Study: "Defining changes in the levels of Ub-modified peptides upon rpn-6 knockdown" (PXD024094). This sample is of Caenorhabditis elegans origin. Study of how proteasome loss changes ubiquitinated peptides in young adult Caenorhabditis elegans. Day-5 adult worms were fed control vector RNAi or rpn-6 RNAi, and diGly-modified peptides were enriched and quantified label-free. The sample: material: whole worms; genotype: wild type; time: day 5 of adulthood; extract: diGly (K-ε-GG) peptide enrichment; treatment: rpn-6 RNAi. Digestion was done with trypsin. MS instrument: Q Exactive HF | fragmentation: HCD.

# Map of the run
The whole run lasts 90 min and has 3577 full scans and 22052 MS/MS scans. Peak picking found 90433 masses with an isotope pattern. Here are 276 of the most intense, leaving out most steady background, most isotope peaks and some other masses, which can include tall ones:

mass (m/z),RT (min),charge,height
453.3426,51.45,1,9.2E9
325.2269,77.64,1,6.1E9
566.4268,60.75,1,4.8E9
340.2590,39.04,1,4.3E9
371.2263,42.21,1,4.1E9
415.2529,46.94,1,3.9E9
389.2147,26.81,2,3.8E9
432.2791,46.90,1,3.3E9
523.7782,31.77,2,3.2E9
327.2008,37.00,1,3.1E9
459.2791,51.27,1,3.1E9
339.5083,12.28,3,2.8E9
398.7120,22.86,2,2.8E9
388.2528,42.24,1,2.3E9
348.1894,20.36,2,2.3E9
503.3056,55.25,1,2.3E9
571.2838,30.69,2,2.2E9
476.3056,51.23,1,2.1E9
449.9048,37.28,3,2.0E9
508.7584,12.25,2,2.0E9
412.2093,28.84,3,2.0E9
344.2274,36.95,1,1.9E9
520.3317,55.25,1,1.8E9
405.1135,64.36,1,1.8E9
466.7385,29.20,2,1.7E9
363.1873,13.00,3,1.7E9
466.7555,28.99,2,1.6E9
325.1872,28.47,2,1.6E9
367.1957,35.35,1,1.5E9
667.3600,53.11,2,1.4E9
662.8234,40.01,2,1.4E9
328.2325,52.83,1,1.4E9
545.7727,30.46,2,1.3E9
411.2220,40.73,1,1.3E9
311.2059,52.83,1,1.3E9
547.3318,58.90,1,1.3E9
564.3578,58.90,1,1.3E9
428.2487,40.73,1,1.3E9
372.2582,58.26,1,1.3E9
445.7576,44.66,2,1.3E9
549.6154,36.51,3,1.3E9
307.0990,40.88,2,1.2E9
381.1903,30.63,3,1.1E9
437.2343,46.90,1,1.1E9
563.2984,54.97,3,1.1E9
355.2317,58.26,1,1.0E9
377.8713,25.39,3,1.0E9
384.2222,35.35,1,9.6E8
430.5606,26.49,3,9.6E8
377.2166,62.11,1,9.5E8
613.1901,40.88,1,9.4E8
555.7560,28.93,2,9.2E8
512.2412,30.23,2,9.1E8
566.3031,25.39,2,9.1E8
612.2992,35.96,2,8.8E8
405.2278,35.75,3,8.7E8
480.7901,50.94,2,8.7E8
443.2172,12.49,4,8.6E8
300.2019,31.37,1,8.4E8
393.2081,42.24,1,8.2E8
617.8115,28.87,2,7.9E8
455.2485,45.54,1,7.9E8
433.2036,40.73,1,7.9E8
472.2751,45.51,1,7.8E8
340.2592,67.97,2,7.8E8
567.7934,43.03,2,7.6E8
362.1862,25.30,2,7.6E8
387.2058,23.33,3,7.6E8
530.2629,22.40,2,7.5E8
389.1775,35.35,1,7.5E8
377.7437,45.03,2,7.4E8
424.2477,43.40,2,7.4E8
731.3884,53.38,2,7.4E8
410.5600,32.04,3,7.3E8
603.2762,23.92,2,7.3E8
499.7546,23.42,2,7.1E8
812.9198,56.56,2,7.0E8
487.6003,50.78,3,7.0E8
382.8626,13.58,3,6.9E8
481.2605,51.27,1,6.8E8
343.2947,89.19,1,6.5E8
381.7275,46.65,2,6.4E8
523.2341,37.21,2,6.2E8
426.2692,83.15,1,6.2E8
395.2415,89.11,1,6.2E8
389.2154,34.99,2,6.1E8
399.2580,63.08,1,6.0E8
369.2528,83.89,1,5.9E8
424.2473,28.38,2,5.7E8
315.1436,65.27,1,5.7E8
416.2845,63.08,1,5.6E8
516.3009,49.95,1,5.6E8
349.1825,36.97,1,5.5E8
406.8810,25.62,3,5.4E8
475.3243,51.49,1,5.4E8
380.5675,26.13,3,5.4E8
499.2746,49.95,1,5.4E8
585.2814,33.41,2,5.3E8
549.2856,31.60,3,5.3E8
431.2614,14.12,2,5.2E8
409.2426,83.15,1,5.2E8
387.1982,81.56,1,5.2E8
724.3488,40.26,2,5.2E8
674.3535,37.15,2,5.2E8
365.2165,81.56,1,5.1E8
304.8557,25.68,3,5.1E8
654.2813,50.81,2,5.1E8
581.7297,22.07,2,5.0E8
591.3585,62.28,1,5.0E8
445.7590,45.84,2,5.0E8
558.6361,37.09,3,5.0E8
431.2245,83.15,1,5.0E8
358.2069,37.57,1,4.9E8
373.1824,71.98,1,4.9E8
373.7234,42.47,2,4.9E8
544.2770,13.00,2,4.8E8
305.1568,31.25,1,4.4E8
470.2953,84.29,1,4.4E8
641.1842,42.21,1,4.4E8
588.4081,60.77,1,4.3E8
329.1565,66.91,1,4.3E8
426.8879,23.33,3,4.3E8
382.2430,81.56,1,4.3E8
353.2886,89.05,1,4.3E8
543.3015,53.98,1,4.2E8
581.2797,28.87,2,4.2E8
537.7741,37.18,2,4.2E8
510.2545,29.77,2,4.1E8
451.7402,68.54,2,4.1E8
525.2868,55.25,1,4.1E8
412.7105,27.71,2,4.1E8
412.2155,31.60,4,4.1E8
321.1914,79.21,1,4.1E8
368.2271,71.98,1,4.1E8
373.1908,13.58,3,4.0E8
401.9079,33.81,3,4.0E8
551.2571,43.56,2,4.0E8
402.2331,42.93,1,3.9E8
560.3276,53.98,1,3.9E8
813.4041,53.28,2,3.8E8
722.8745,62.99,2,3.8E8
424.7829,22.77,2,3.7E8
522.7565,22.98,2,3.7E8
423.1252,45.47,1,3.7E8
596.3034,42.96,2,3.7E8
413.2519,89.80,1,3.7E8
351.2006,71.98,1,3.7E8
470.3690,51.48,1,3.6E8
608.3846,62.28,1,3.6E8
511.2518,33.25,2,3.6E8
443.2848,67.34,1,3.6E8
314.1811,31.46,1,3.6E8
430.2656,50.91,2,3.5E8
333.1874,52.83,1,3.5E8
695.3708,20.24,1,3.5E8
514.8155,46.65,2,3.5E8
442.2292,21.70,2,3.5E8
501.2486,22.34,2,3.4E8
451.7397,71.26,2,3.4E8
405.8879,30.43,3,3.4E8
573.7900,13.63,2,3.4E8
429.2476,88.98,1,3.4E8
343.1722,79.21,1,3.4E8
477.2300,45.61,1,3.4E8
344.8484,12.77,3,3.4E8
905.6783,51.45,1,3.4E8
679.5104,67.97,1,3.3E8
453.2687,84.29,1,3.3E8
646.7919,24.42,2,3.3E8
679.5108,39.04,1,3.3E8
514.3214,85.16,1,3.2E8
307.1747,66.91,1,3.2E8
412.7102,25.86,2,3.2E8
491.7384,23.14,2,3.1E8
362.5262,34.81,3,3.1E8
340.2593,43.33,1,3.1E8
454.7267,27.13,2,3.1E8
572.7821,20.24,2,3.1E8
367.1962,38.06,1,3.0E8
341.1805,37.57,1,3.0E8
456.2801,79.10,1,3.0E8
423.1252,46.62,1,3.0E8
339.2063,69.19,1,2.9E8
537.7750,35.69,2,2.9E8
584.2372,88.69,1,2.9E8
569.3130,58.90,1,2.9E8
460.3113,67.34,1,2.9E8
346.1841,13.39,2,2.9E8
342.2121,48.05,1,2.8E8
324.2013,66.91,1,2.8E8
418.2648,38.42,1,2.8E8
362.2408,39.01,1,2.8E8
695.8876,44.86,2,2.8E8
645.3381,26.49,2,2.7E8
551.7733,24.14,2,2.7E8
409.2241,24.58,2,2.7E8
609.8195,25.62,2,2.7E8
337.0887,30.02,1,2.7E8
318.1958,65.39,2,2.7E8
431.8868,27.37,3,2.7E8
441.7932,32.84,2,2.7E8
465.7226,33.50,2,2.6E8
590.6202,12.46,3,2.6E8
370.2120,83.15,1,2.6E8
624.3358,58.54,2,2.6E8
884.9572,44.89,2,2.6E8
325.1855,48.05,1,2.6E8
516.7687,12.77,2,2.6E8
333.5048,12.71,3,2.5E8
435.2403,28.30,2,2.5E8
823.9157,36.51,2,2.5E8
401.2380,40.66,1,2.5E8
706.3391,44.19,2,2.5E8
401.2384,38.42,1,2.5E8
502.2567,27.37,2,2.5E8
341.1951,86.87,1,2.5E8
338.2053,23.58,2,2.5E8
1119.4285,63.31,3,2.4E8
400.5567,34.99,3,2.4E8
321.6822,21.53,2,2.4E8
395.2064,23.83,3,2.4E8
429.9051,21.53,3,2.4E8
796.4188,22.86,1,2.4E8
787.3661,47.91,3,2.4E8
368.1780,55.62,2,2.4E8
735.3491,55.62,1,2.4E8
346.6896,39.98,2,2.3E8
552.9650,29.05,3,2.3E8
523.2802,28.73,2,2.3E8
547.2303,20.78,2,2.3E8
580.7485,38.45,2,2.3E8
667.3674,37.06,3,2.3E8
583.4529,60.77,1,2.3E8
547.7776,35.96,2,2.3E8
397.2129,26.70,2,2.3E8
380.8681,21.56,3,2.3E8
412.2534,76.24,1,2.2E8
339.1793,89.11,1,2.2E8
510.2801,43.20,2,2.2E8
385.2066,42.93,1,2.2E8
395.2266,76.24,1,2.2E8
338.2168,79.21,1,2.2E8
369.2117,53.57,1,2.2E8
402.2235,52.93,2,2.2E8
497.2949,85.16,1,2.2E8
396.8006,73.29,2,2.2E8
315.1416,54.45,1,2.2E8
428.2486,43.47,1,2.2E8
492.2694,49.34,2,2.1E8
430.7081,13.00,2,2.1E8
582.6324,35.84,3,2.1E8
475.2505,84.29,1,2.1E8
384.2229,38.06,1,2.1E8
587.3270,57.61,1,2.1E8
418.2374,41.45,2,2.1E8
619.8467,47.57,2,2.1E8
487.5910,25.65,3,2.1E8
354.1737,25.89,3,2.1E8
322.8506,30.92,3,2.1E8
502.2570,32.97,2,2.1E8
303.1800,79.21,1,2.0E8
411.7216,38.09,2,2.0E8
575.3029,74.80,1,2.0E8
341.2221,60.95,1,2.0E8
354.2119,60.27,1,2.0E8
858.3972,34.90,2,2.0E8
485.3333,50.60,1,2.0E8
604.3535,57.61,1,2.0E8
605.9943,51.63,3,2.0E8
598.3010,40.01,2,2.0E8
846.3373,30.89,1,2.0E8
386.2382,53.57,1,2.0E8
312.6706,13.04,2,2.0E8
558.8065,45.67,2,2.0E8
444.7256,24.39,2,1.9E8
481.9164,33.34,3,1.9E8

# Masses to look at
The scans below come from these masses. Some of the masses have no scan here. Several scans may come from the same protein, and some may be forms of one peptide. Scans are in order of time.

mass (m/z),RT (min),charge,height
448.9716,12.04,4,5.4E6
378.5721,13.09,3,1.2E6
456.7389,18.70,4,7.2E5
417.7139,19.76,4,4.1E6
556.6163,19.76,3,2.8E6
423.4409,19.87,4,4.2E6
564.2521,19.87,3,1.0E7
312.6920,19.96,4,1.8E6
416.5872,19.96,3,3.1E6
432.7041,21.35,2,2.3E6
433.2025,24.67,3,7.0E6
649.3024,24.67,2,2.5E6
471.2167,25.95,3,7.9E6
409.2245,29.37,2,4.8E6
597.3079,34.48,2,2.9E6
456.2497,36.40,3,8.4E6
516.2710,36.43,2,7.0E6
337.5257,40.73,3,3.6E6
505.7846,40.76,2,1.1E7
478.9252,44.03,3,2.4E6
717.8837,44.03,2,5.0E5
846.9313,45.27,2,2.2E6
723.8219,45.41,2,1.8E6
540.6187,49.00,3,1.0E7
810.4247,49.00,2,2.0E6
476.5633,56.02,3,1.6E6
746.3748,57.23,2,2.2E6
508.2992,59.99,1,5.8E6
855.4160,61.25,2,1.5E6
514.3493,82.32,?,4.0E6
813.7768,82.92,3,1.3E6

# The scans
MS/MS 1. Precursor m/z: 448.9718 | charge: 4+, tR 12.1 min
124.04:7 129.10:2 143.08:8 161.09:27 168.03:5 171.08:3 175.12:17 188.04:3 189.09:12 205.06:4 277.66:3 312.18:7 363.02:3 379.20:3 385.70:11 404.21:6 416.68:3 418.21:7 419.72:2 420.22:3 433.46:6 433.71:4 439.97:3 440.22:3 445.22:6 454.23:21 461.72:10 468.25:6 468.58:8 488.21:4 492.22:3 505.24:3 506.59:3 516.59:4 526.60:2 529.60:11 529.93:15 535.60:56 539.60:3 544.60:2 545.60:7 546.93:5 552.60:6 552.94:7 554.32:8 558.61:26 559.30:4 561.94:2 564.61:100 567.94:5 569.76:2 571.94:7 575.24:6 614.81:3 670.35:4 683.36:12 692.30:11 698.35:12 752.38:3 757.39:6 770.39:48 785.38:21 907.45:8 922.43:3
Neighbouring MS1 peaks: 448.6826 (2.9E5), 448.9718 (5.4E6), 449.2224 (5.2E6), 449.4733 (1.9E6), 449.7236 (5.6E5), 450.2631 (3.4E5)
Candidate: TSSDREPLHSEK[+114.0429]HR (99%)
From: Prion-like-(Q/N-rich)-domain-bearing protein (pqn-89, Q9N2X8)
Matched peaks: y13^3 564.61, y12^3 535.60, y5 770.39, a2 161.09, y6^2 454.23, y1 175.12, y4 683.36, b2 189.09, y5^2 385.70, y3 554.32, y6 907.45, y10^3 isotope 468.58, y2 312.18, y10^3 468.25, y6-H2O^2 445.22, internal-SDRE 488.21, y8^2 559.30, y3^2 277.66, b2-H2O 171.08, y11^3 506.59, y5-H2O 752.38, y9-H2O^2 614.81

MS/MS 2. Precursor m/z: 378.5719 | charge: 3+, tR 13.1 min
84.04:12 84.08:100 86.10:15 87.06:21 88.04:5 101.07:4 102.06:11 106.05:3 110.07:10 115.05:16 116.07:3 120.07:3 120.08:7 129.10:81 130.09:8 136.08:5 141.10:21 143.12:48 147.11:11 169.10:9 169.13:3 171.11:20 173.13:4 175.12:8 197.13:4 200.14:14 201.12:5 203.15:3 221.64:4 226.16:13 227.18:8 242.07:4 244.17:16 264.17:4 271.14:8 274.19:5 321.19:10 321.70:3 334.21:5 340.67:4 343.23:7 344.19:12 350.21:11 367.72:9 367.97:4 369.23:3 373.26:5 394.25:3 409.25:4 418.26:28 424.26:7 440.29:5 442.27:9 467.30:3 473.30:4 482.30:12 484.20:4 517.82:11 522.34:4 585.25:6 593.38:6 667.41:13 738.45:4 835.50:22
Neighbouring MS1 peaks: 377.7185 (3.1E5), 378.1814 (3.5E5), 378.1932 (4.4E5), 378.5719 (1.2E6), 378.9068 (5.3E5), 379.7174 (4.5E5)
Candidate: VAKPAPKPTPK (99%)
From: LEM protein 2 (lem-2, Q9XTB5)
Matched peaks: Imm-K-NH3 84.08, y1-H2O 129.10, a2 143.12, y8^2 418.26, y8 835.50, b3-H2O^2 141.10, b2 171.11, y2 244.17, y6 667.41, y2-H2O 226.16, y9^2 482.30, y1 147.11, y10^2 517.82, y4 442.27, y1-NH3 130.09, y4-H2O 424.26, y6^2 334.21, y4^2 221.64, y8-H2O^2 409.25, y7 738.45, y9-H2O^2 473.30, internal-KPAP 394.25, b5 467.30

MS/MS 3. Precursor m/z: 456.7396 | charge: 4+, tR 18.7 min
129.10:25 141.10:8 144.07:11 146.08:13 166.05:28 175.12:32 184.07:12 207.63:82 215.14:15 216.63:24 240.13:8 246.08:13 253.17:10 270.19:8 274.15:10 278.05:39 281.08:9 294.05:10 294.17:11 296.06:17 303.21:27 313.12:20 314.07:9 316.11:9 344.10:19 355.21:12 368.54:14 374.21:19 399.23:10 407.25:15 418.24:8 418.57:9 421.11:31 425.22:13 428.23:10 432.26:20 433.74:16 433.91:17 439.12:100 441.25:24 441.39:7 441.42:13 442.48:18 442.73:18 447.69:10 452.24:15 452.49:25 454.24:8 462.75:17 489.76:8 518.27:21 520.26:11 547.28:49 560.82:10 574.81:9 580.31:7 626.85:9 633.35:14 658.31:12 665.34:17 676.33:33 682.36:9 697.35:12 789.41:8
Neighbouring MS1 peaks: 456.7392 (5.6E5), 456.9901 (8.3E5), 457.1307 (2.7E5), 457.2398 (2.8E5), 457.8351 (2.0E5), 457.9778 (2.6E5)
Candidate: LRHEEK[+114.0429]QIEDEKR (99%)
From: SH3 domain-containing protein (eps-8, A0A4V6M3U0)
Matched peaks: y3-H2O^2 207.63, y4 547.28, y5 676.33, y1 175.12, y2 303.21, precursor-NH3^4 452.49, y3^2 216.63, b7^2 518.27, y3 432.26, b5 665.34, precursor-H2O^4 452.24, b3 407.25, y5-H2O 658.31, b2-NH3 253.17, y4^2 274.15, b8^2 574.81, b2 270.19, b6^2 454.24, y6 789.41, y8^2 580.31

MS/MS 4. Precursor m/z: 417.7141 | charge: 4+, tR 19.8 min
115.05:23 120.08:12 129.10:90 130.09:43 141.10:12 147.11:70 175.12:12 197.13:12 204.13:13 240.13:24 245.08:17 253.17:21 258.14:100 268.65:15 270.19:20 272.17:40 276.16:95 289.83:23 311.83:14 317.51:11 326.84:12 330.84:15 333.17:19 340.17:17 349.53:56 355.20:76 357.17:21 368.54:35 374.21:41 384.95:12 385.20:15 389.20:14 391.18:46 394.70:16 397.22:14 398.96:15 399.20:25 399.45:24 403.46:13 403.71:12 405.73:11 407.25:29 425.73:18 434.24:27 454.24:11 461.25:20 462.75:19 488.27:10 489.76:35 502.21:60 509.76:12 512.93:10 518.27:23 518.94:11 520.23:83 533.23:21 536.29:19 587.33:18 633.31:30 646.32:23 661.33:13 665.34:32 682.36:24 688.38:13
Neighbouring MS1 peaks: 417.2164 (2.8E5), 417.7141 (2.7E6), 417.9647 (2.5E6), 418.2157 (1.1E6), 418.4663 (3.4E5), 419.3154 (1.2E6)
Relative to scan 3, the neutral mass is about 156.10 Da lighter. The peaks in common include that scan's b2, b3, b5, b6^2 and b7^2. Shifted by that mass: that scan's y2 to 147.11 (y1 here), y3 to 276.16 (y2 here), y4 to 391.18 (y3 here), y5 to 520.23 (y4 here), y6 to 633.31 (y5 here).
Candidate: LRHEEK[+114.0429]QIEDEK (99%)
From: SH3 domain-containing protein (eps-8, A0A4V6M3U0)
Matched peaks: y2-H2O 258.14, y2 276.16, y1-H2O 129.10, y4 520.23, y1 147.11, y4-H2O 502.21, y3 391.18, y1-NH3 130.09, b5 665.34, y5 633.31, b3 407.25, b7^2 518.27, b2-NH3 253.17, b2 270.19, b5^2 333.17, b4 536.29, internal-ED 245.08, b4^2 268.65, b3^2 204.13, b7-NH3^2 509.76, b6^2 454.24

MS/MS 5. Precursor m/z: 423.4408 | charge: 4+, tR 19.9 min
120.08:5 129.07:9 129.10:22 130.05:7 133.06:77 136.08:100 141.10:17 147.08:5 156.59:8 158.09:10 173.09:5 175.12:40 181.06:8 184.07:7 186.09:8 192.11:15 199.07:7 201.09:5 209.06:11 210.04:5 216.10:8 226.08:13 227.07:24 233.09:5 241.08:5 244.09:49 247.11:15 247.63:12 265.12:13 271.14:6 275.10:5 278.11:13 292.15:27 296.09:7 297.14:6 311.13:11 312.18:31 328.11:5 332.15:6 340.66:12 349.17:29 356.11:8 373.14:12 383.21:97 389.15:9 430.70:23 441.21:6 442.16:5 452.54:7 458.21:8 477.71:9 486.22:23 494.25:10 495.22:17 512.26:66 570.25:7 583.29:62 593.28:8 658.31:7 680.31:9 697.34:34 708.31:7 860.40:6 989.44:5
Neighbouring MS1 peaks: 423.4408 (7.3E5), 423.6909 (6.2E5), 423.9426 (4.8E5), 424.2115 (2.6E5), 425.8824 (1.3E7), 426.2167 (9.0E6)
Candidate: DQESK[+114.0429]EYNAEAHR (99%)
From: Large ribosomal subunit protein uL18 (rpl-5, P49405)
Matched peaks: Imm-Y 136.08, y3 383.21, y4 512.26, y5 583.29, b2 244.09, y1 175.12, y6 697.34, y2 312.18, y6^2 349.17, y5^2 292.15, b2-NH3 227.07, y7^2 430.70, y8-H2O^2 486.22, y8^2 495.22, y3^2 192.11, b2-H2O 226.08, internal-YN 278.11, b3 373.14, y4-H2O^2 247.63, y6-NH3^2 340.66, y1-NH3 158.09, y4-H2O 494.25, y6-NH3 680.31, b3-NH3 356.11, a2 216.10, y2^2 156.59, internal-NA 186.09, y7 860.40, internal-AE 201.09, y8 989.44, b4-H2O 442.16, internal-AE-CO 173.09

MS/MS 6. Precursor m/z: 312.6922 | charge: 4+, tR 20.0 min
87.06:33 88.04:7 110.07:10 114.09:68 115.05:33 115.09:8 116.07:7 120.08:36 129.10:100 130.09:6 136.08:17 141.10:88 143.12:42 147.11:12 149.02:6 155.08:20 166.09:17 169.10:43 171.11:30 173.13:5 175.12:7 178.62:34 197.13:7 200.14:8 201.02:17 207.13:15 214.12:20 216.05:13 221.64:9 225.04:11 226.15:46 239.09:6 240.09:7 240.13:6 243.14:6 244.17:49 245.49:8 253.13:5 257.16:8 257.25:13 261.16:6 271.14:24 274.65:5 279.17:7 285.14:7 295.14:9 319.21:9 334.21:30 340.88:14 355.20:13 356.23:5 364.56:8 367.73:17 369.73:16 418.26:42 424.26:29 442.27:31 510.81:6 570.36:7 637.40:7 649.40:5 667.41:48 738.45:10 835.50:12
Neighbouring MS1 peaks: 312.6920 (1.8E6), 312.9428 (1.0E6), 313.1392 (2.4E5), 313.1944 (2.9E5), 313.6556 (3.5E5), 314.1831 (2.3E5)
Relative to scan 2, this peptide measures about 114.05 Da heavier. Recurring here: that scan's y2, y4, y4^2, y6, y6^2, y7, y8 and y8^2.
Candidate: VAK[+114.0429]PAPKPTPK (99%)
From: LEM protein 2 (lem-2, Q9XTB5)
Matched peaks: y1-H2O 129.10, y2 244.17, y6 667.41, y2-H2O 226.15, y8^2 418.26, a2 143.12, y4 442.27, b2 171.11, y6^2 334.21, y4-H2O 424.26, y7^2 369.73, b3^2 207.13, y1 147.11, y8 835.50, y7 738.45, y4^2 221.64, y5 570.36, y8^3 279.17, y1-NH3 130.09, y6-H2O 649.40

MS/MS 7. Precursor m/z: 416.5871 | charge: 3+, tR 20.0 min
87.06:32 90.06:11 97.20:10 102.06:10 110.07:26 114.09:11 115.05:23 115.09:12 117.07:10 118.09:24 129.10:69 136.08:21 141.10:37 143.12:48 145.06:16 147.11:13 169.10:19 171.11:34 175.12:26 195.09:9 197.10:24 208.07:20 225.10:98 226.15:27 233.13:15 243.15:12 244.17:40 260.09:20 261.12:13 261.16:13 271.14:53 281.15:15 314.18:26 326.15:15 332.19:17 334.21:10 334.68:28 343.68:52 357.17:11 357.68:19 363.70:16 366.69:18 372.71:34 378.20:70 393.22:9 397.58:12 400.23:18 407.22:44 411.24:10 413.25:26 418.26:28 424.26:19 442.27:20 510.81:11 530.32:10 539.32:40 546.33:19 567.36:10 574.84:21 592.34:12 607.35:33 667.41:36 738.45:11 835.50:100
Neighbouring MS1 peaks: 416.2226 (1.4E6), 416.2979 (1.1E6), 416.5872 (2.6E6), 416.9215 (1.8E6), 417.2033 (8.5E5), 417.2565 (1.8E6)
The same neutral mass as scan 6, in a different charge state and at about the same time. Recurring here: scan 6's y1, y2, y4, y6, y6^2, y7, y8 and y8^2.
Candidate: VAK[+114.0429]PAPKPTPK (99%)
From: LEM protein 2 (lem-2, Q9XTB5)
Matched peaks: y8 835.50, y1-H2O 129.10, a2 143.12, y2 244.17, y9^2 539.32, y6 667.41, b2 171.11, y8^2 418.26, y2-H2O 226.15, b3 413.25, y10^2 574.84, y4 442.27, y4-H2O 424.26, y1 147.11, internal-PAPKPT 592.34, y7 738.45, y9-H2O^2 530.32, internal-AK[+114.0429]P 411.24, y6^2 334.21

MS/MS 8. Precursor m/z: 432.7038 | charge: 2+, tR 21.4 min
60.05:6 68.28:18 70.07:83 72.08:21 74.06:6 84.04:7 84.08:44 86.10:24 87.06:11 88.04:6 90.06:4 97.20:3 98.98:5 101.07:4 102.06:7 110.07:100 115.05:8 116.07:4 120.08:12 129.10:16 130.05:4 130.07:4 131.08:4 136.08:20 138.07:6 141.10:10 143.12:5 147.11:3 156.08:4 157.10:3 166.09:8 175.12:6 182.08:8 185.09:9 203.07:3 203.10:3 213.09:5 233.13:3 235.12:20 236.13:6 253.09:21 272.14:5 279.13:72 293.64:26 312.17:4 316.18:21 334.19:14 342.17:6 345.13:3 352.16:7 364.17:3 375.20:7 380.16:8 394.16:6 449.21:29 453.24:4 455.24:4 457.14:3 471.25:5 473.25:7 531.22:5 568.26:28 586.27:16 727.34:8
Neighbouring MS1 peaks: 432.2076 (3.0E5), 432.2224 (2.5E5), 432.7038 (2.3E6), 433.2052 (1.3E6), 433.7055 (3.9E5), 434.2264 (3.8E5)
Candidate: HPVHDPY (98%)
From: PI31_Prot_N domain-containing protein (CELE_F09E5.7, Q19257)
Matched peaks: Imm-H 110.07, Imm-P 70.07, y2 279.13, internal-PVHD 449.21, b5-H2O 568.26, b5^2 293.64, Imm-V 72.08, internal-HD 253.09, b3-H2O 316.18, Imm-Y 136.08, b2 235.12, b5 586.27, b3 334.19, internal-DP-CO 185.09, y6 727.34, y1 182.08, internal-VHD 352.16, y3 394.16, b4^2 236.13, Imm-D 88.04, b6^2 342.17, y4 531.22, b4 471.25, internal-DP 213.09, b4-H2O 453.24, y6^2 364.17

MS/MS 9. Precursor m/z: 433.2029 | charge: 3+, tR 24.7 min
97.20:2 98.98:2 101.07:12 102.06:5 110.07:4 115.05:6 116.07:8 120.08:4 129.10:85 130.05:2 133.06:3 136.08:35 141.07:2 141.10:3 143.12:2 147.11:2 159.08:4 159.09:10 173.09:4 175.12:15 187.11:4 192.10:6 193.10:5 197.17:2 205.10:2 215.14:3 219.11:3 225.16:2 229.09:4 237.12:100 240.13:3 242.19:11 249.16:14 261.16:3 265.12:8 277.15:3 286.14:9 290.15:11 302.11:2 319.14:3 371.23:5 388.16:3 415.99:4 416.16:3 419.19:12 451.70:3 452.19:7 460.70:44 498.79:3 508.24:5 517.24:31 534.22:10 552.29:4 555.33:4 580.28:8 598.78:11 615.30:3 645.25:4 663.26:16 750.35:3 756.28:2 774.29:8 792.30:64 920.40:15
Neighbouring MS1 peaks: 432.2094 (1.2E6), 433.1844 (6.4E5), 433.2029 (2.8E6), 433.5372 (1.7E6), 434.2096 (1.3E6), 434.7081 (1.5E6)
Candidate: TYLKEEDEDR (99%)
From: Large ribosomal subunit protein uL18 (rpl-5, P49405)
Matched peaks: a2 237.12, y6 792.30, y7^2 460.70, Imm-Y 136.08, y8^2 517.24, y5 663.26, y1 175.12, y7 920.40, internal-YL-CO 249.16, y3 419.19, y2 290.15, y9^2 598.78, internal-LK 242.19, y4 534.22, b2 265.12, y6-H2O 774.29, y7-NH3^2 452.19, y8-H2O^2 508.24, Imm-E 102.06, internal-LKE 371.23, y5-H2O 645.25, y7-H2O^2 451.70, internal-YL 277.15

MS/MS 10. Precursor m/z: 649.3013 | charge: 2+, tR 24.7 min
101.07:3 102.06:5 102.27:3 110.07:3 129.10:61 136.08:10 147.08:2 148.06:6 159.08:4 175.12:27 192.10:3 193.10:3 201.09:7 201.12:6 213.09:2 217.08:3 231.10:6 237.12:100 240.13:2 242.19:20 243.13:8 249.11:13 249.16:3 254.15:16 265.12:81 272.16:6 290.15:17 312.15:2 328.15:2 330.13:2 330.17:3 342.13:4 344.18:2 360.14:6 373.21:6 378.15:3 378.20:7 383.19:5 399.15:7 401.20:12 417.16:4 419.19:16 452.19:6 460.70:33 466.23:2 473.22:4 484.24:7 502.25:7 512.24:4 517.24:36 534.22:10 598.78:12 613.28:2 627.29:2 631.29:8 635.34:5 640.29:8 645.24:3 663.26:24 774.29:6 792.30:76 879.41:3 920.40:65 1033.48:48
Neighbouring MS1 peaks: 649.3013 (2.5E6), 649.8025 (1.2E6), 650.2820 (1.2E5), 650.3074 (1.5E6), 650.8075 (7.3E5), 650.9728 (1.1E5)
The same neutral mass as scan 9, at another charge and at about the same time. Shared peaks include scan 9's y3, y4, y5, y6, y7, y7^2, y8^2 and y9^2.
Candidate: TYLKEEDEDR (99%)
From: Large ribosomal subunit protein uL18 (rpl-5, P49405)
Matched peaks: a2 237.12, b2 265.12, y6 792.30, y7 920.40, y8 1033.48, y8^2 517.24, y7^2 460.70, y1 175.12, y5 663.26, internal-LK 242.19, y2 290.15, y3 419.19, y9^2 598.78, y4 534.22, Imm-Y 136.08, precursor-H2O^2 640.29, b3 378.20, y6-H2O 774.29, y7-NH3^2 452.19, b5 635.34, Imm-E 102.06, b7 879.41, y5-H2O 645.24

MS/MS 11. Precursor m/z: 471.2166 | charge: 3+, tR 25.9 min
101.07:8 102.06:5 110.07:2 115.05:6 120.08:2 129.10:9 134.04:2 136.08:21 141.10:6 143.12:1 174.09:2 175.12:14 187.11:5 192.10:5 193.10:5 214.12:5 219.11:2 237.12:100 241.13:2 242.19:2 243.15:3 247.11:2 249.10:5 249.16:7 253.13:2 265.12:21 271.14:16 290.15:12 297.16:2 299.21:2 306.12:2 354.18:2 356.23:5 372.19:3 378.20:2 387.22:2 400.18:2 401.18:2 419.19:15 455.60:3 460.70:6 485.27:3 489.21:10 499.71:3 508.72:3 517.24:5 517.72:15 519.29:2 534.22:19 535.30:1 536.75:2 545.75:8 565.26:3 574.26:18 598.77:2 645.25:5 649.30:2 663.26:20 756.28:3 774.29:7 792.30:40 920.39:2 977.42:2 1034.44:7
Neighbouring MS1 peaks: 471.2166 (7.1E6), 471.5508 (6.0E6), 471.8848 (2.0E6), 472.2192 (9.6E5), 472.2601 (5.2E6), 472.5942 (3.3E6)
Relative to scan 10, this peptide measures about 114.04 Da heavier. Recurring here: scan 10's b2, b3, y1, y2, y3, y4, y5 and y6. Shifted by that mass, divided by the ion's charge: scan 10's y7 to 1034.44, y7^2 to 517.72, y8^2 to 574.26.
Candidate: TYLK[+114.0429]EEDEDR (99%)
From: Large ribosomal subunit protein uL18 (rpl-5, P49405)
Matched peaks: a2 237.12, y6 792.30, Imm-Y 136.08, b2 265.12, y5 663.26, y4 534.22, y8^2 574.26, y3 419.19, y7^2 517.72, y1 175.12, y2 290.15, y7 1034.44, y6-H2O 774.29, y5-H2O 645.25, internal-LK[+114.0429] 356.23, Imm-E 102.06, internal-LK[+114.0429]E 485.27, y7-H2O^2 508.72, y8-H2O^2 565.26, internal-K[+114.0429]E 372.19, internal-YLK[+114.0429] 519.29, b3 378.20, y3-H2O 401.18, internal-K[+114.0429]E-H2O 354.18, b2-H2O 247.11

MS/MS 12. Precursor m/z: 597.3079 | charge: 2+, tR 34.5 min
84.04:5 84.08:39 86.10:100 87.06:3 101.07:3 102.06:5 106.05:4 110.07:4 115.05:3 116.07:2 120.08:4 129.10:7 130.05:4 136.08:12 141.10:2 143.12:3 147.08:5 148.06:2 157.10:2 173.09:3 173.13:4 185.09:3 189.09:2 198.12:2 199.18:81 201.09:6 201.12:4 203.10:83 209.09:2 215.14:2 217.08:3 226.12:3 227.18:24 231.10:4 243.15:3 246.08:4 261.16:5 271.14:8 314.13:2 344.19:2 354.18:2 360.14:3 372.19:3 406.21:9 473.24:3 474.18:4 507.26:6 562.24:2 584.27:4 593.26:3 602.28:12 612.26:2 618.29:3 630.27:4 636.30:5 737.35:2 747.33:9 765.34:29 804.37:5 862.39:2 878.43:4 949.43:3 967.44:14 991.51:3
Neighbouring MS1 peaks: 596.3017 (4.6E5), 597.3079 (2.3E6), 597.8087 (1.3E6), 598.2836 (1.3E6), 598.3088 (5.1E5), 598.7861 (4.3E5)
Candidate: IIYK[+114.0429]TEEPS (99%)
From: LEM protein 2 (lem-2, Q9XTB5)
Matched peaks: Imm-L/I 86.10, y2 203.10, a2 199.18, b2 227.18, y7 967.44, Imm-Y 136.08, internal-K[+114.0429]TEE 602.28, internal-YK[+114.0429] 406.21, internal-YK[+114.0429]T 507.26, Imm-E 102.06, y6 804.37, internal-YK[+114.0429]TE 636.30, Imm-E-H2O 84.04, y1 106.05, internal-TE 231.10, y2-H2O 185.09, internal-TEE 360.14, b7 991.51, internal-K[+114.0429]TE 473.24, y7-H2O 949.43, y3-H2O 314.13, y5 562.24, internal-K[+114.0429]T 344.19

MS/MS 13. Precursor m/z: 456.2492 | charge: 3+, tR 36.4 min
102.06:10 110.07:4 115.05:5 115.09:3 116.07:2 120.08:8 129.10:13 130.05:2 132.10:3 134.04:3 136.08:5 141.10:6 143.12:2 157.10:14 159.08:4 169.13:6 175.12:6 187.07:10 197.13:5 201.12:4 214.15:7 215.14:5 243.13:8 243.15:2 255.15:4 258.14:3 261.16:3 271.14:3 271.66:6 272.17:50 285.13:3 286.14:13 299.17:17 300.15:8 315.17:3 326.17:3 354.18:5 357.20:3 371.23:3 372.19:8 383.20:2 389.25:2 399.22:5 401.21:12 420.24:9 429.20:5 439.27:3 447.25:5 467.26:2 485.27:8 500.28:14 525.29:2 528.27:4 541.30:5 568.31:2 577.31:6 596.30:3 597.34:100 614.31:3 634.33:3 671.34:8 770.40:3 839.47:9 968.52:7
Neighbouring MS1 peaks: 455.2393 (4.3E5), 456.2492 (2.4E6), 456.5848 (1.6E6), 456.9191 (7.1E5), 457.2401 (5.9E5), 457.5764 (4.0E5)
Candidate: VGELEK[+114.0429]PVEPR (99%)
From: Nose resistant-to-fluoxetine protein N-terminal domain-containing protein (oac-20, O45470)
Matched peaks: y5 597.34, y2 272.17, y5^2 299.17, y4 500.28, b2 157.10, a2 129.10, b3 286.14, y3 401.21, internal-GE 187.07, Imm-E 102.06, y6^2 420.24, y6 839.47, internal-EK[+114.0429] 372.19, internal-EL 243.13, internal-LEK[+114.0429] 485.27, internal-GEL 300.15, y7 968.52, y1 175.12, internal-PV-CO 169.13, internal-PV 197.13, internal-GELE 429.20, y8^2 541.30, internal-EL-CO 215.14, b4 399.22, internal-EK[+114.0429]-H2O 354.18, internal-GE-CO 159.08, y2-NH3 255.15, b5 528.27, y10^2 634.33, internal-ELEK[+114.0429] 614.31, internal-PVE 326.17, a4 371.23, a3 258.14, b6 770.40, internal-K[+114.0429]PV 439.27, internal-EK[+114.0429]PV 568.31, y3-H2O 383.20, internal-LEK[+114.0429]-H2O 467.26

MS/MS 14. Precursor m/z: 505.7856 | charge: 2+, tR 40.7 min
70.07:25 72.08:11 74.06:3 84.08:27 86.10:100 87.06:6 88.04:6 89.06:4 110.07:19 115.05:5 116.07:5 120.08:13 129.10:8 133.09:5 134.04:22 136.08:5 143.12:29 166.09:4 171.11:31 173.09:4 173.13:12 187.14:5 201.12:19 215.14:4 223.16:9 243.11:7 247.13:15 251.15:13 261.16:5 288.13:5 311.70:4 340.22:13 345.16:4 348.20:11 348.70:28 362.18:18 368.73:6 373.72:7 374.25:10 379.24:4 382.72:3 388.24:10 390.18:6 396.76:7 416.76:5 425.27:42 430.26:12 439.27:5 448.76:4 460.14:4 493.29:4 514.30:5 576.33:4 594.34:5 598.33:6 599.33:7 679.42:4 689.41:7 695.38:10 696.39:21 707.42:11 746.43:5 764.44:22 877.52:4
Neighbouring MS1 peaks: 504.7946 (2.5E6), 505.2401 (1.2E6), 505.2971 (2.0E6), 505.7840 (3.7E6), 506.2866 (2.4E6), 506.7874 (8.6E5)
Candidate: HLK[+114.0429]TIGLD (99%)
From: Large ribosomal subunit protein uL18 (rpl-5, P49405)
Matched peaks: Imm-L/I 86.10, y1 134.04, b6 764.44, Imm-H 110.07, y2 247.13, b2 251.15, b7-H2O^2 430.26, b5 707.42, a2 223.16, b6-H2O^2 373.72, b5-H2O 689.41, Imm-D 88.04, b6-H2O 746.43, b4 594.34, b7^2 439.27, internal-K[+114.0429]TIG 514.30, b7 877.52, b3 493.29, a5 679.42, b4-H2O 576.33, b6^2 382.72, Imm-T 74.06

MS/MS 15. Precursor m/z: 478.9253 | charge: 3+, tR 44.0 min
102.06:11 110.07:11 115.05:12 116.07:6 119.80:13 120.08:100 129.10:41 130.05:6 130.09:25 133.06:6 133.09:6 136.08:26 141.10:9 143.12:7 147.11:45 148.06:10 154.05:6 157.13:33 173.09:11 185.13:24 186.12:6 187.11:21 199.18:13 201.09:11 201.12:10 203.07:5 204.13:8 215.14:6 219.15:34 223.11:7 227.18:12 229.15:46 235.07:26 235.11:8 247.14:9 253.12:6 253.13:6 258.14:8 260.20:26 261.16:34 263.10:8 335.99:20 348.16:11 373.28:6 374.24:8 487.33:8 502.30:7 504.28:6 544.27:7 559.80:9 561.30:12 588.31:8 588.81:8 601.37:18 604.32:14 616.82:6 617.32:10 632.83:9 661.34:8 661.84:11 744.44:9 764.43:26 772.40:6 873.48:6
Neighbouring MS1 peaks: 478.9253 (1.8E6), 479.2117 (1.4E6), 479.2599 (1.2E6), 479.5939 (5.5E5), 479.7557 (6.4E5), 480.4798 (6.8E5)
Candidate: IAEDK[+114.0429]YNNILK (99%)
From: Innexin-8 (inx-8, Q23593)
Matched peaks: y1 147.11, y1-H2O 129.10, a2 157.13, Imm-Y 136.08, y2 260.20, y6 764.43, y1-NH3 130.09, b2 185.13, y5 601.37, y8^2 561.30, Imm-E 102.06, y10^2 isotope 661.84, y10^2 661.34, y4 487.33, y9-H2O^2 616.82, y3 373.28

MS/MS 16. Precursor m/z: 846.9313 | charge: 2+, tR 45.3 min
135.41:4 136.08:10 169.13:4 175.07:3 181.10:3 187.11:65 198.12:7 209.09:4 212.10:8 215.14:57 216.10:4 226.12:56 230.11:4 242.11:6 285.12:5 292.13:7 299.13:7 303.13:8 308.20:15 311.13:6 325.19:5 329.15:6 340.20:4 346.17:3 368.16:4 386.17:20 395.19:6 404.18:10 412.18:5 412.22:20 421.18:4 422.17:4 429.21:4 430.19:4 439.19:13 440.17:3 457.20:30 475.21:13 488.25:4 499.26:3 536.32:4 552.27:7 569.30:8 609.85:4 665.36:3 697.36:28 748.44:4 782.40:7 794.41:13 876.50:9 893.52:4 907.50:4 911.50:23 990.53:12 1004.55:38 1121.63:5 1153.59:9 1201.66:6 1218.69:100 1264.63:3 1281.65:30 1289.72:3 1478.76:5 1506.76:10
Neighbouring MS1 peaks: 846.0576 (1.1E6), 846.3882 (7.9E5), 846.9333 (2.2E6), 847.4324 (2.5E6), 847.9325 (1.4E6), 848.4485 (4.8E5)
Candidate: K[+114.0429]PPVEEPVYQPQPA (99%)
From: SH3 domain-containing protein (eps-8, A0A4V6M3U0)
Matched peaks: y2 187.11, b10 1281.65, y4 412.22, b6 794.41, b8 990.53, b12 1506.76, Imm-Y 136.08, b9 1153.59, internal-PPVEE 552.27, y4-NH3 395.19, a12 1478.76, internal-PVYQ 488.25, b2 340.20, b4 536.32, b5 665.36, b10-NH3 1264.63

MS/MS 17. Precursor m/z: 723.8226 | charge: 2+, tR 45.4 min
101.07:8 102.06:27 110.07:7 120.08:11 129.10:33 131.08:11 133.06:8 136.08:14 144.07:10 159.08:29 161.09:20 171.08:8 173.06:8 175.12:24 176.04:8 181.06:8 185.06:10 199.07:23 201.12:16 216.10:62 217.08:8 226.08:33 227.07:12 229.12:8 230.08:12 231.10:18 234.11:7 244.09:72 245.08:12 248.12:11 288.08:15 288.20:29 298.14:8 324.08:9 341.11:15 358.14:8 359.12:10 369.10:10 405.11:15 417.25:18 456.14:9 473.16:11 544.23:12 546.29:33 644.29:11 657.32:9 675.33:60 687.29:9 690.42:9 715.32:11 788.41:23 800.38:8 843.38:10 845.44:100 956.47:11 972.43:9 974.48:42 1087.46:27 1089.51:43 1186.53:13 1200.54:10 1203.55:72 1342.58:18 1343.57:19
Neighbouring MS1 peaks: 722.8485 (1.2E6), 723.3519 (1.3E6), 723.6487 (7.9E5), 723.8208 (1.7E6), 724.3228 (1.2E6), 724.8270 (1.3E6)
Candidate: NENDEGLEEELR (99%)
From: Troponin C, isoform 2 (tnc-2, Q09665)
Matched peaks: y7 845.44, y10 1203.55, b2 244.09, a2 216.10, y5 675.33, y9 1089.51, y8 974.48, b2-H2O 226.08, y4 546.29, y2 288.20, Imm-E 102.06, y1 175.12, y6 788.41, y3 417.25, b3-NH3 341.11, y10-NH3 1186.53, internal-DE 245.08, internal-ND 230.08, b2-NH3 227.07, b4 473.16, y8-H2O 956.47, internal-END 359.12, b4-NH3 456.14, y5-H2O 657.32, internal-DE-CO 217.08, b3 358.14

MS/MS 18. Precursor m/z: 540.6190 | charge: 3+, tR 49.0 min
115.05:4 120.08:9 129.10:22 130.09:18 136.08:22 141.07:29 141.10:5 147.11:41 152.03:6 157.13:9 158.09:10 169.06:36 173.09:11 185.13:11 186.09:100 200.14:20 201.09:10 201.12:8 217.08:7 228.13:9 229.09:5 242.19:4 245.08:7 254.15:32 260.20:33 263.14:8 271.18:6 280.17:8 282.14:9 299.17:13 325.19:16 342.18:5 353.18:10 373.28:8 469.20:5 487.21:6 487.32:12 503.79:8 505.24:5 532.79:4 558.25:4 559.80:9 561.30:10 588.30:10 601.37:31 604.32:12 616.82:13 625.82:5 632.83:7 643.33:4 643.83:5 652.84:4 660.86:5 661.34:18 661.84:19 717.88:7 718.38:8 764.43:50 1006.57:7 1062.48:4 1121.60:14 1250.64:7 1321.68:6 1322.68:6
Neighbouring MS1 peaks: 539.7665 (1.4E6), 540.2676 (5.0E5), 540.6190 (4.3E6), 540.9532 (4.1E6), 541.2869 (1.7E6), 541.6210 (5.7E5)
Compared with scan 15, this peptide measures about 185.08 Da heavier. Shared peaks include scan 15's y1, y2, y3, y4, y5, y6, y8^2 and y10^2.
Candidate: ANIAEDK[+114.0429]YNNILK (99%)
From: Innexin-8 (inx-8, Q23593)
Matched peaks: b2 186.09, y6 764.43, y1 147.11, b2-NH3 169.06, y2 260.20, y5 601.37, y1-H2O 129.10, Imm-Y 136.08, internal-NI-CO 200.14, y10^2 isotope 661.84, y10^2 661.34, y1-NH3 130.09, y8 1121.60, y9-H2O^2 616.82, b3 299.17, y4 487.32, internal-AE-CO 173.09, internal-IA 185.13, y8^2 561.30, internal-AE 201.09, a2 158.09, b4-NH3 353.18, b3-NH3 282.14, internal-IA-CO 157.13, internal-NI 228.13, y11^2 isotope 718.38, y7^2 503.79, y3 373.28, y11^2 717.88, internal-ED 245.08, y9 1250.64, y7 1006.57, internal-ED-CO 217.08, y10 isotope 1322.68, y10 1321.68, internal-EDK[+114.0429] 487.21, a3 271.18, y9^2 625.82, internal-NNI 342.18, internal-NN 229.09, internal-EDK[+114.0429]-H2O 469.20, internal-YNNI 505.24, y2-H2O 242.19, internal-AEDK[+114.0429] 558.25

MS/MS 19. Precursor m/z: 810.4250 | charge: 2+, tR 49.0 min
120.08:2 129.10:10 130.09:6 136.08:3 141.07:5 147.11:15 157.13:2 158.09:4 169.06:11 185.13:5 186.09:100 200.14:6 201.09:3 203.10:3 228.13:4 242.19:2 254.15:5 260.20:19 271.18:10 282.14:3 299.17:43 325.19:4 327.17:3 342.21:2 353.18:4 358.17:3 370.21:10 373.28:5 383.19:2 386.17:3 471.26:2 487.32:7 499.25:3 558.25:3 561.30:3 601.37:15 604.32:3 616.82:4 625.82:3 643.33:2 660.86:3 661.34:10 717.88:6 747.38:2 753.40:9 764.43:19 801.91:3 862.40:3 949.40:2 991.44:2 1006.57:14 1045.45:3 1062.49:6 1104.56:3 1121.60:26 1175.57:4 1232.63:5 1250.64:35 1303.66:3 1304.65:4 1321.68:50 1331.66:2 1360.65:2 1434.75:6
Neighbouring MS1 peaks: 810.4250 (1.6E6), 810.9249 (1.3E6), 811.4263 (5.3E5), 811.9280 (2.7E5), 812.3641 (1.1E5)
Same neutral mass as scan 18, in a different charge state and at about the same time. The peaks in common include that scan's y7, y8, y8^2, y9, y9^2, y10, y10^2 and y11^2.
Candidate: ANIAEDK[+114.0429]YNNILK (99%)
From: Innexin-8 (inx-8, Q23593)
Matched peaks: b2 186.09, y10 1321.68, b3 299.17, y9 1250.64, y8 1121.60, y6 764.43, y2 260.20, y5 601.37, y1 147.11, y7 1006.57, b2-NH3 169.06, b4 370.21, y1-H2O 129.10, y10^2 661.34, a3 271.18, y4 487.32, y1-NH3 130.09, y11^2 717.88, y11 1434.75, internal-NI-CO 200.14, y9-H2O 1232.63, internal-IA 185.13, y3 373.28, y10-NH3 1304.65, internal-NI 228.13, y9-H2O^2 616.82, a2 158.09, b4-NH3 353.18, y10-H2O 1303.66, y8^2 561.30, b5 499.25, b3-NH3 282.14, internal-AEDK[+114.0429] 558.25, precursor-NH3^2 801.91, Imm-Y 136.08, internal-AE 201.09, y9^2 625.82, internal-DK[+114.0429] 358.17, a5 471.26, internal-IA-CO 157.13, y2-H2O 242.19, b11 1360.65, a4 342.21

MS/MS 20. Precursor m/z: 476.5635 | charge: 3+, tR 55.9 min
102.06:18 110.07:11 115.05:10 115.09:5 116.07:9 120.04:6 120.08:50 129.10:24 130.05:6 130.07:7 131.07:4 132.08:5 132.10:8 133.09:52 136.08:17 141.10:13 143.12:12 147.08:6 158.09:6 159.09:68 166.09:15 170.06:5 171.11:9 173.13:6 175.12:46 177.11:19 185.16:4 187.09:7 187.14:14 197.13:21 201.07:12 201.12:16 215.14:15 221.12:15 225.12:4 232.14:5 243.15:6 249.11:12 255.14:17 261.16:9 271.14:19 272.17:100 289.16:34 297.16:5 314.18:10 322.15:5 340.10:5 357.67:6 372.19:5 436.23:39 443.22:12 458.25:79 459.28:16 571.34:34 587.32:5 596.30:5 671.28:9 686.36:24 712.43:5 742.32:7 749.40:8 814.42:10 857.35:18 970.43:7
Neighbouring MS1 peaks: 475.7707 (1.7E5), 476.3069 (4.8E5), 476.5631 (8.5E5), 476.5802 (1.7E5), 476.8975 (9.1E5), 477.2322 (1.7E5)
Candidate: AK[+114.0429]EC[+125.0477]ADLWPR (99%)
From: Large ribosomal subunit protein uL14 (rpl-23, P48158)
Matched peaks: y2 272.17, y3 458.25, Imm-W 159.09, y1 175.12, y4 571.34, y5 686.36, b6 857.35, Imm-E 102.06, y2-NH3 255.14, y3-NH3^2 221.12, b3 443.22, b2 314.18, b4 671.28, b5 742.32, b7 970.43, y1-NH3 158.09, b2-NH3 297.16, internal-K[+114.0429]E 372.19

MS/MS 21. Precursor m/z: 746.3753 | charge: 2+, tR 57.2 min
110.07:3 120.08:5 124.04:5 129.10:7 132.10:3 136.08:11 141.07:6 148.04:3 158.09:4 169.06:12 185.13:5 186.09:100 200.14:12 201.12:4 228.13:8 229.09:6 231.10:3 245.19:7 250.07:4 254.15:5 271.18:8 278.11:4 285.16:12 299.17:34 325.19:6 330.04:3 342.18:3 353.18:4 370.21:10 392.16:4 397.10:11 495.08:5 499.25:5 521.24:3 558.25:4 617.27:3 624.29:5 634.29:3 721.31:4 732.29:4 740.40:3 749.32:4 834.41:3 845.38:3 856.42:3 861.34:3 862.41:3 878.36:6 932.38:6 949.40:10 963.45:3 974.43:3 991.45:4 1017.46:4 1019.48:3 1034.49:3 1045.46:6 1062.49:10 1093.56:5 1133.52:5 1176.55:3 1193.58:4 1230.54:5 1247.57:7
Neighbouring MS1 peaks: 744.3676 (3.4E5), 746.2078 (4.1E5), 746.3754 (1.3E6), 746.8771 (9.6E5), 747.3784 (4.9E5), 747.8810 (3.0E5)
Relative to scan 18, the neutral mass is about 128.10 Da lighter. Shared peaks include scan 18's b2 and b3. Moved by the same mass: scan 18's y2 to 132.10 (y1 here), y3 to 245.19 (y2 here), y10 to 1193.58 (y9 here).
Candidate: ANIAEDK[+114.0429]YNNIL (99%)
From: Innexin-8 (inx-8, Q23593)
Matched peaks: b2 186.09, b3 299.17, b2-NH3 169.06, internal-NI-CO 200.14, Imm-Y 136.08, b4 370.21, a3 271.18, internal-NI 228.13, y2 245.19, b10 1247.57, internal-NN 229.09, b10-NH3 1230.54, b9 1133.52, b10^2 624.29, internal-IA 185.13, b5 499.25, b4-NH3 353.18, y9 1193.58, internal-YNN 392.16, a2 158.09, internal-YN 278.11, internal-AEDK[+114.0429] 558.25, b7 856.42, y1 132.10, b8 1019.48, internal-K[+114.0429]YNN 634.29, y9-NH3 1176.55, internal-NNI 342.18, internal-DK[+114.0429]Y 521.24

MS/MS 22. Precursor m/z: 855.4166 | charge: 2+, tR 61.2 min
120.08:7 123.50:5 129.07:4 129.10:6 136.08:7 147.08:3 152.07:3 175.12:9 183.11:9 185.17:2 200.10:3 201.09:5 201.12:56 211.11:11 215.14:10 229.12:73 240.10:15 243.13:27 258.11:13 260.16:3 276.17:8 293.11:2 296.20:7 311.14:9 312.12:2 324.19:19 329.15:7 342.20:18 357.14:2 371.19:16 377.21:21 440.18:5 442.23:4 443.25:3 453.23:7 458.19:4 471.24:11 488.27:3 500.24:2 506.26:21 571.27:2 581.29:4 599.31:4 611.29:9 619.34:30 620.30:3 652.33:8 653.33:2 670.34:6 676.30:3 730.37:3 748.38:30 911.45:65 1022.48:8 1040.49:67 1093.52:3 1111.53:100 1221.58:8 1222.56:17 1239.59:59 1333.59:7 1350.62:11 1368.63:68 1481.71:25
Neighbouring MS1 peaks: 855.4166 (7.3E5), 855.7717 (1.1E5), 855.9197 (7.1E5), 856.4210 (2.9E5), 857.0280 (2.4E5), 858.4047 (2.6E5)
Candidate: EVIEQAEYELETTR (99%)
From: Probable NADH dehydrogenase [ubiquinone] 1 alpha subcomplex subunit 5 (ndua-5, Q18359)
Matched peaks: y9 1111.53, b2 229.12, y11 1368.63, y8 1040.49, y7 911.45, y10 1239.59, a2 201.12, y6 748.38, y5 619.34, internal-IE 243.13, y12 1481.71, y3 377.21, y4 506.26, b3-H2O 324.19, b3 342.20, y10-NH3 1222.56, internal-IEQ 371.19, internal-EQ-H2O 240.10, internal-EQ 258.11, b4 471.24, b2-H2O 211.11, y11-H2O 1350.62, internal-IE-CO 215.14, internal-EQA-H2O 311.14, y10-H2O^2 611.29, y1 175.12, b6-H2O 652.33, y10-H2O 1221.58, y2 276.17, y8-H2O 1022.48, internal-EQA 329.15, b4-H2O 453.23, Imm-Y 136.08, b6 670.34, internal-AE 201.09, b5 599.31, internal-EQAE 458.19, internal-IEQA 442.23, b5-H2O 581.29, internal-QA 200.10, y6-H2O 730.37, y11-NH3^2 676.30, a4 443.25, y9-H2O 1093.52, y10^2 620.30, internal-EY 293.11

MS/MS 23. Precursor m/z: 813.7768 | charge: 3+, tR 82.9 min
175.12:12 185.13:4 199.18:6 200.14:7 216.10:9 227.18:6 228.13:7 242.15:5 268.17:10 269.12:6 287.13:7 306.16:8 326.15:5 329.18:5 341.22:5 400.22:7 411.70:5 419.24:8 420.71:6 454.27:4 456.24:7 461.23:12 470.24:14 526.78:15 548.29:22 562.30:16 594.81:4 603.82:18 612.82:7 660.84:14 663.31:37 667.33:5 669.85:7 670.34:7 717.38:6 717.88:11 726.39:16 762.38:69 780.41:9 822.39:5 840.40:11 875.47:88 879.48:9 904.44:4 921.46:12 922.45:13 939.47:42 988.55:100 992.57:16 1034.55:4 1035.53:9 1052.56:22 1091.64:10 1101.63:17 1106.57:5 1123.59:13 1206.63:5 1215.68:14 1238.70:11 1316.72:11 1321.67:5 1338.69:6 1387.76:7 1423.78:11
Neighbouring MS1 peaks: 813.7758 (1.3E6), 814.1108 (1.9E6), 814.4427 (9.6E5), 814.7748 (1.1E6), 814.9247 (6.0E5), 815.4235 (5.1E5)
Candidate: LAAGLNADNLVATYQK[+114.0429]VHSAIR (25%); else none of these (75%)
From: Large ribosomal subunit protein uL18 (rpl-5, P49405), if the peptide is right
Matched peaks: b11 1052.56, b8 726.39, y9 1215.68, b12 1123.59, y1 175.12, y10 1316.72, b11-NH3 1035.53, b16^2 879.48, y11 1387.76, b13-H2O 1206.63, b12-NH3 1106.57, b2 185.13, b11-H2O 1034.55, y7-NH3^2 454.27

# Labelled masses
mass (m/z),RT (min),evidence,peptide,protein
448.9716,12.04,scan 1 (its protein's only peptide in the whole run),TSSDREPLHSEK[+114.0429]HR,pqn-89 (rests on one peptide)
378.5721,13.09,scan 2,VAKPAPKPTPK,lem-2
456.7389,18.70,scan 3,LRHEEK[+114.0429]QIEDEKR,eps-8
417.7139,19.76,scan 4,LRHEEK[+114.0429]QIEDEK,eps-8
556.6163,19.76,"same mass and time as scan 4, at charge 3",LRHEEK[+114.0429]QIEDEK,eps-8
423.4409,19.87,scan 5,DQESK[+114.0429]EYNAEAHR,rpl-5
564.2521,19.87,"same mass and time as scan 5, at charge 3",DQESK[+114.0429]EYNAEAHR,rpl-5
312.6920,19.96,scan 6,VAK[+114.0429]PAPKPTPK,lem-2
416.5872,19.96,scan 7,VAK[+114.0429]PAPKPTPK,lem-2
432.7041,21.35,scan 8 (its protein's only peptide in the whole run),HPVHDPY,PI31_Prot_N domain-containing protein (Q19257) (rests on one peptide)
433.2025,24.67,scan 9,TYLKEEDEDR,rpl-5
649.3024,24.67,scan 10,TYLKEEDEDR,rpl-5
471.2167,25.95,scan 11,TYLK[+114.0429]EEDEDR,rpl-5
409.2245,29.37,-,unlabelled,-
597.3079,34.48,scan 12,IIYK[+114.0429]TEEPS,lem-2
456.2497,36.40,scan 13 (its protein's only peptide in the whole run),VGELEK[+114.0429]PVEPR,oac-20 (rests on one peptide)
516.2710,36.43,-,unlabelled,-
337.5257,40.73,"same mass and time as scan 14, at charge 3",HLK[+114.0429]TIGLD,rpl-5
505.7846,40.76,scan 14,HLK[+114.0429]TIGLD,rpl-5
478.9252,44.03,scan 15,IAEDK[+114.0429]YNNILK,inx-8
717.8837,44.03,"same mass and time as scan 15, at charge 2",IAEDK[+114.0429]YNNILK,inx-8
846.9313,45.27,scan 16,K[+114.0429]PPVEEPVYQPQPA,eps-8
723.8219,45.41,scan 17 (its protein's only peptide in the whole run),NENDEGLEEELR,tnc-2 (rests on one peptide)
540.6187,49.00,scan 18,ANIAEDK[+114.0429]YNNILK,inx-8
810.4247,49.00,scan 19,ANIAEDK[+114.0429]YNNILK,inx-8
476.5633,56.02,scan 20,AK[+114.0429]EC[+125.0477]ADLWPR,rpl-23
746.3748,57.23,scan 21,ANIAEDK[+114.0429]YNNIL,inx-8
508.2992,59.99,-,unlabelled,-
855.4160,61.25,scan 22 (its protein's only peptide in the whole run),EVIEQAEYELETTR,ndua-5 (rests on one peptide)
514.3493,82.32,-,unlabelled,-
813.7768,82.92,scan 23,LAAGLNADNLVATYQK[+114.0429]VHSAIR (only a guess),"rpl-5, if the peptide is right"

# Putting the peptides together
- Scans 2, 6, 7 and 12: 2 peptides of LEM protein 2 (lem-2, Q9XTB5). These scans cover residues 54-64 and 259-267 of its 500 residues.
- Scans 3, 4 and 16: 3 peptides of SH3 domain-containing protein (eps-8, A0A4V6M3U0). These scans cover residues 545-557 and 781-794 of its 943 residues.
- Scans 5, 9, 10, 11 and 14: 3 peptides of Large ribosomal subunit protein uL18 (rpl-5, P49405). These scans cover residues 109-116, 183-195 and 208-217 of its 293 residues. Scan 23 may belong here too.
- Scans 15, 18, 19 and 21: 3 peptides of Innexin-8 (inx-8, Q23593). These scans cover residues 366-378 of its 382 residues.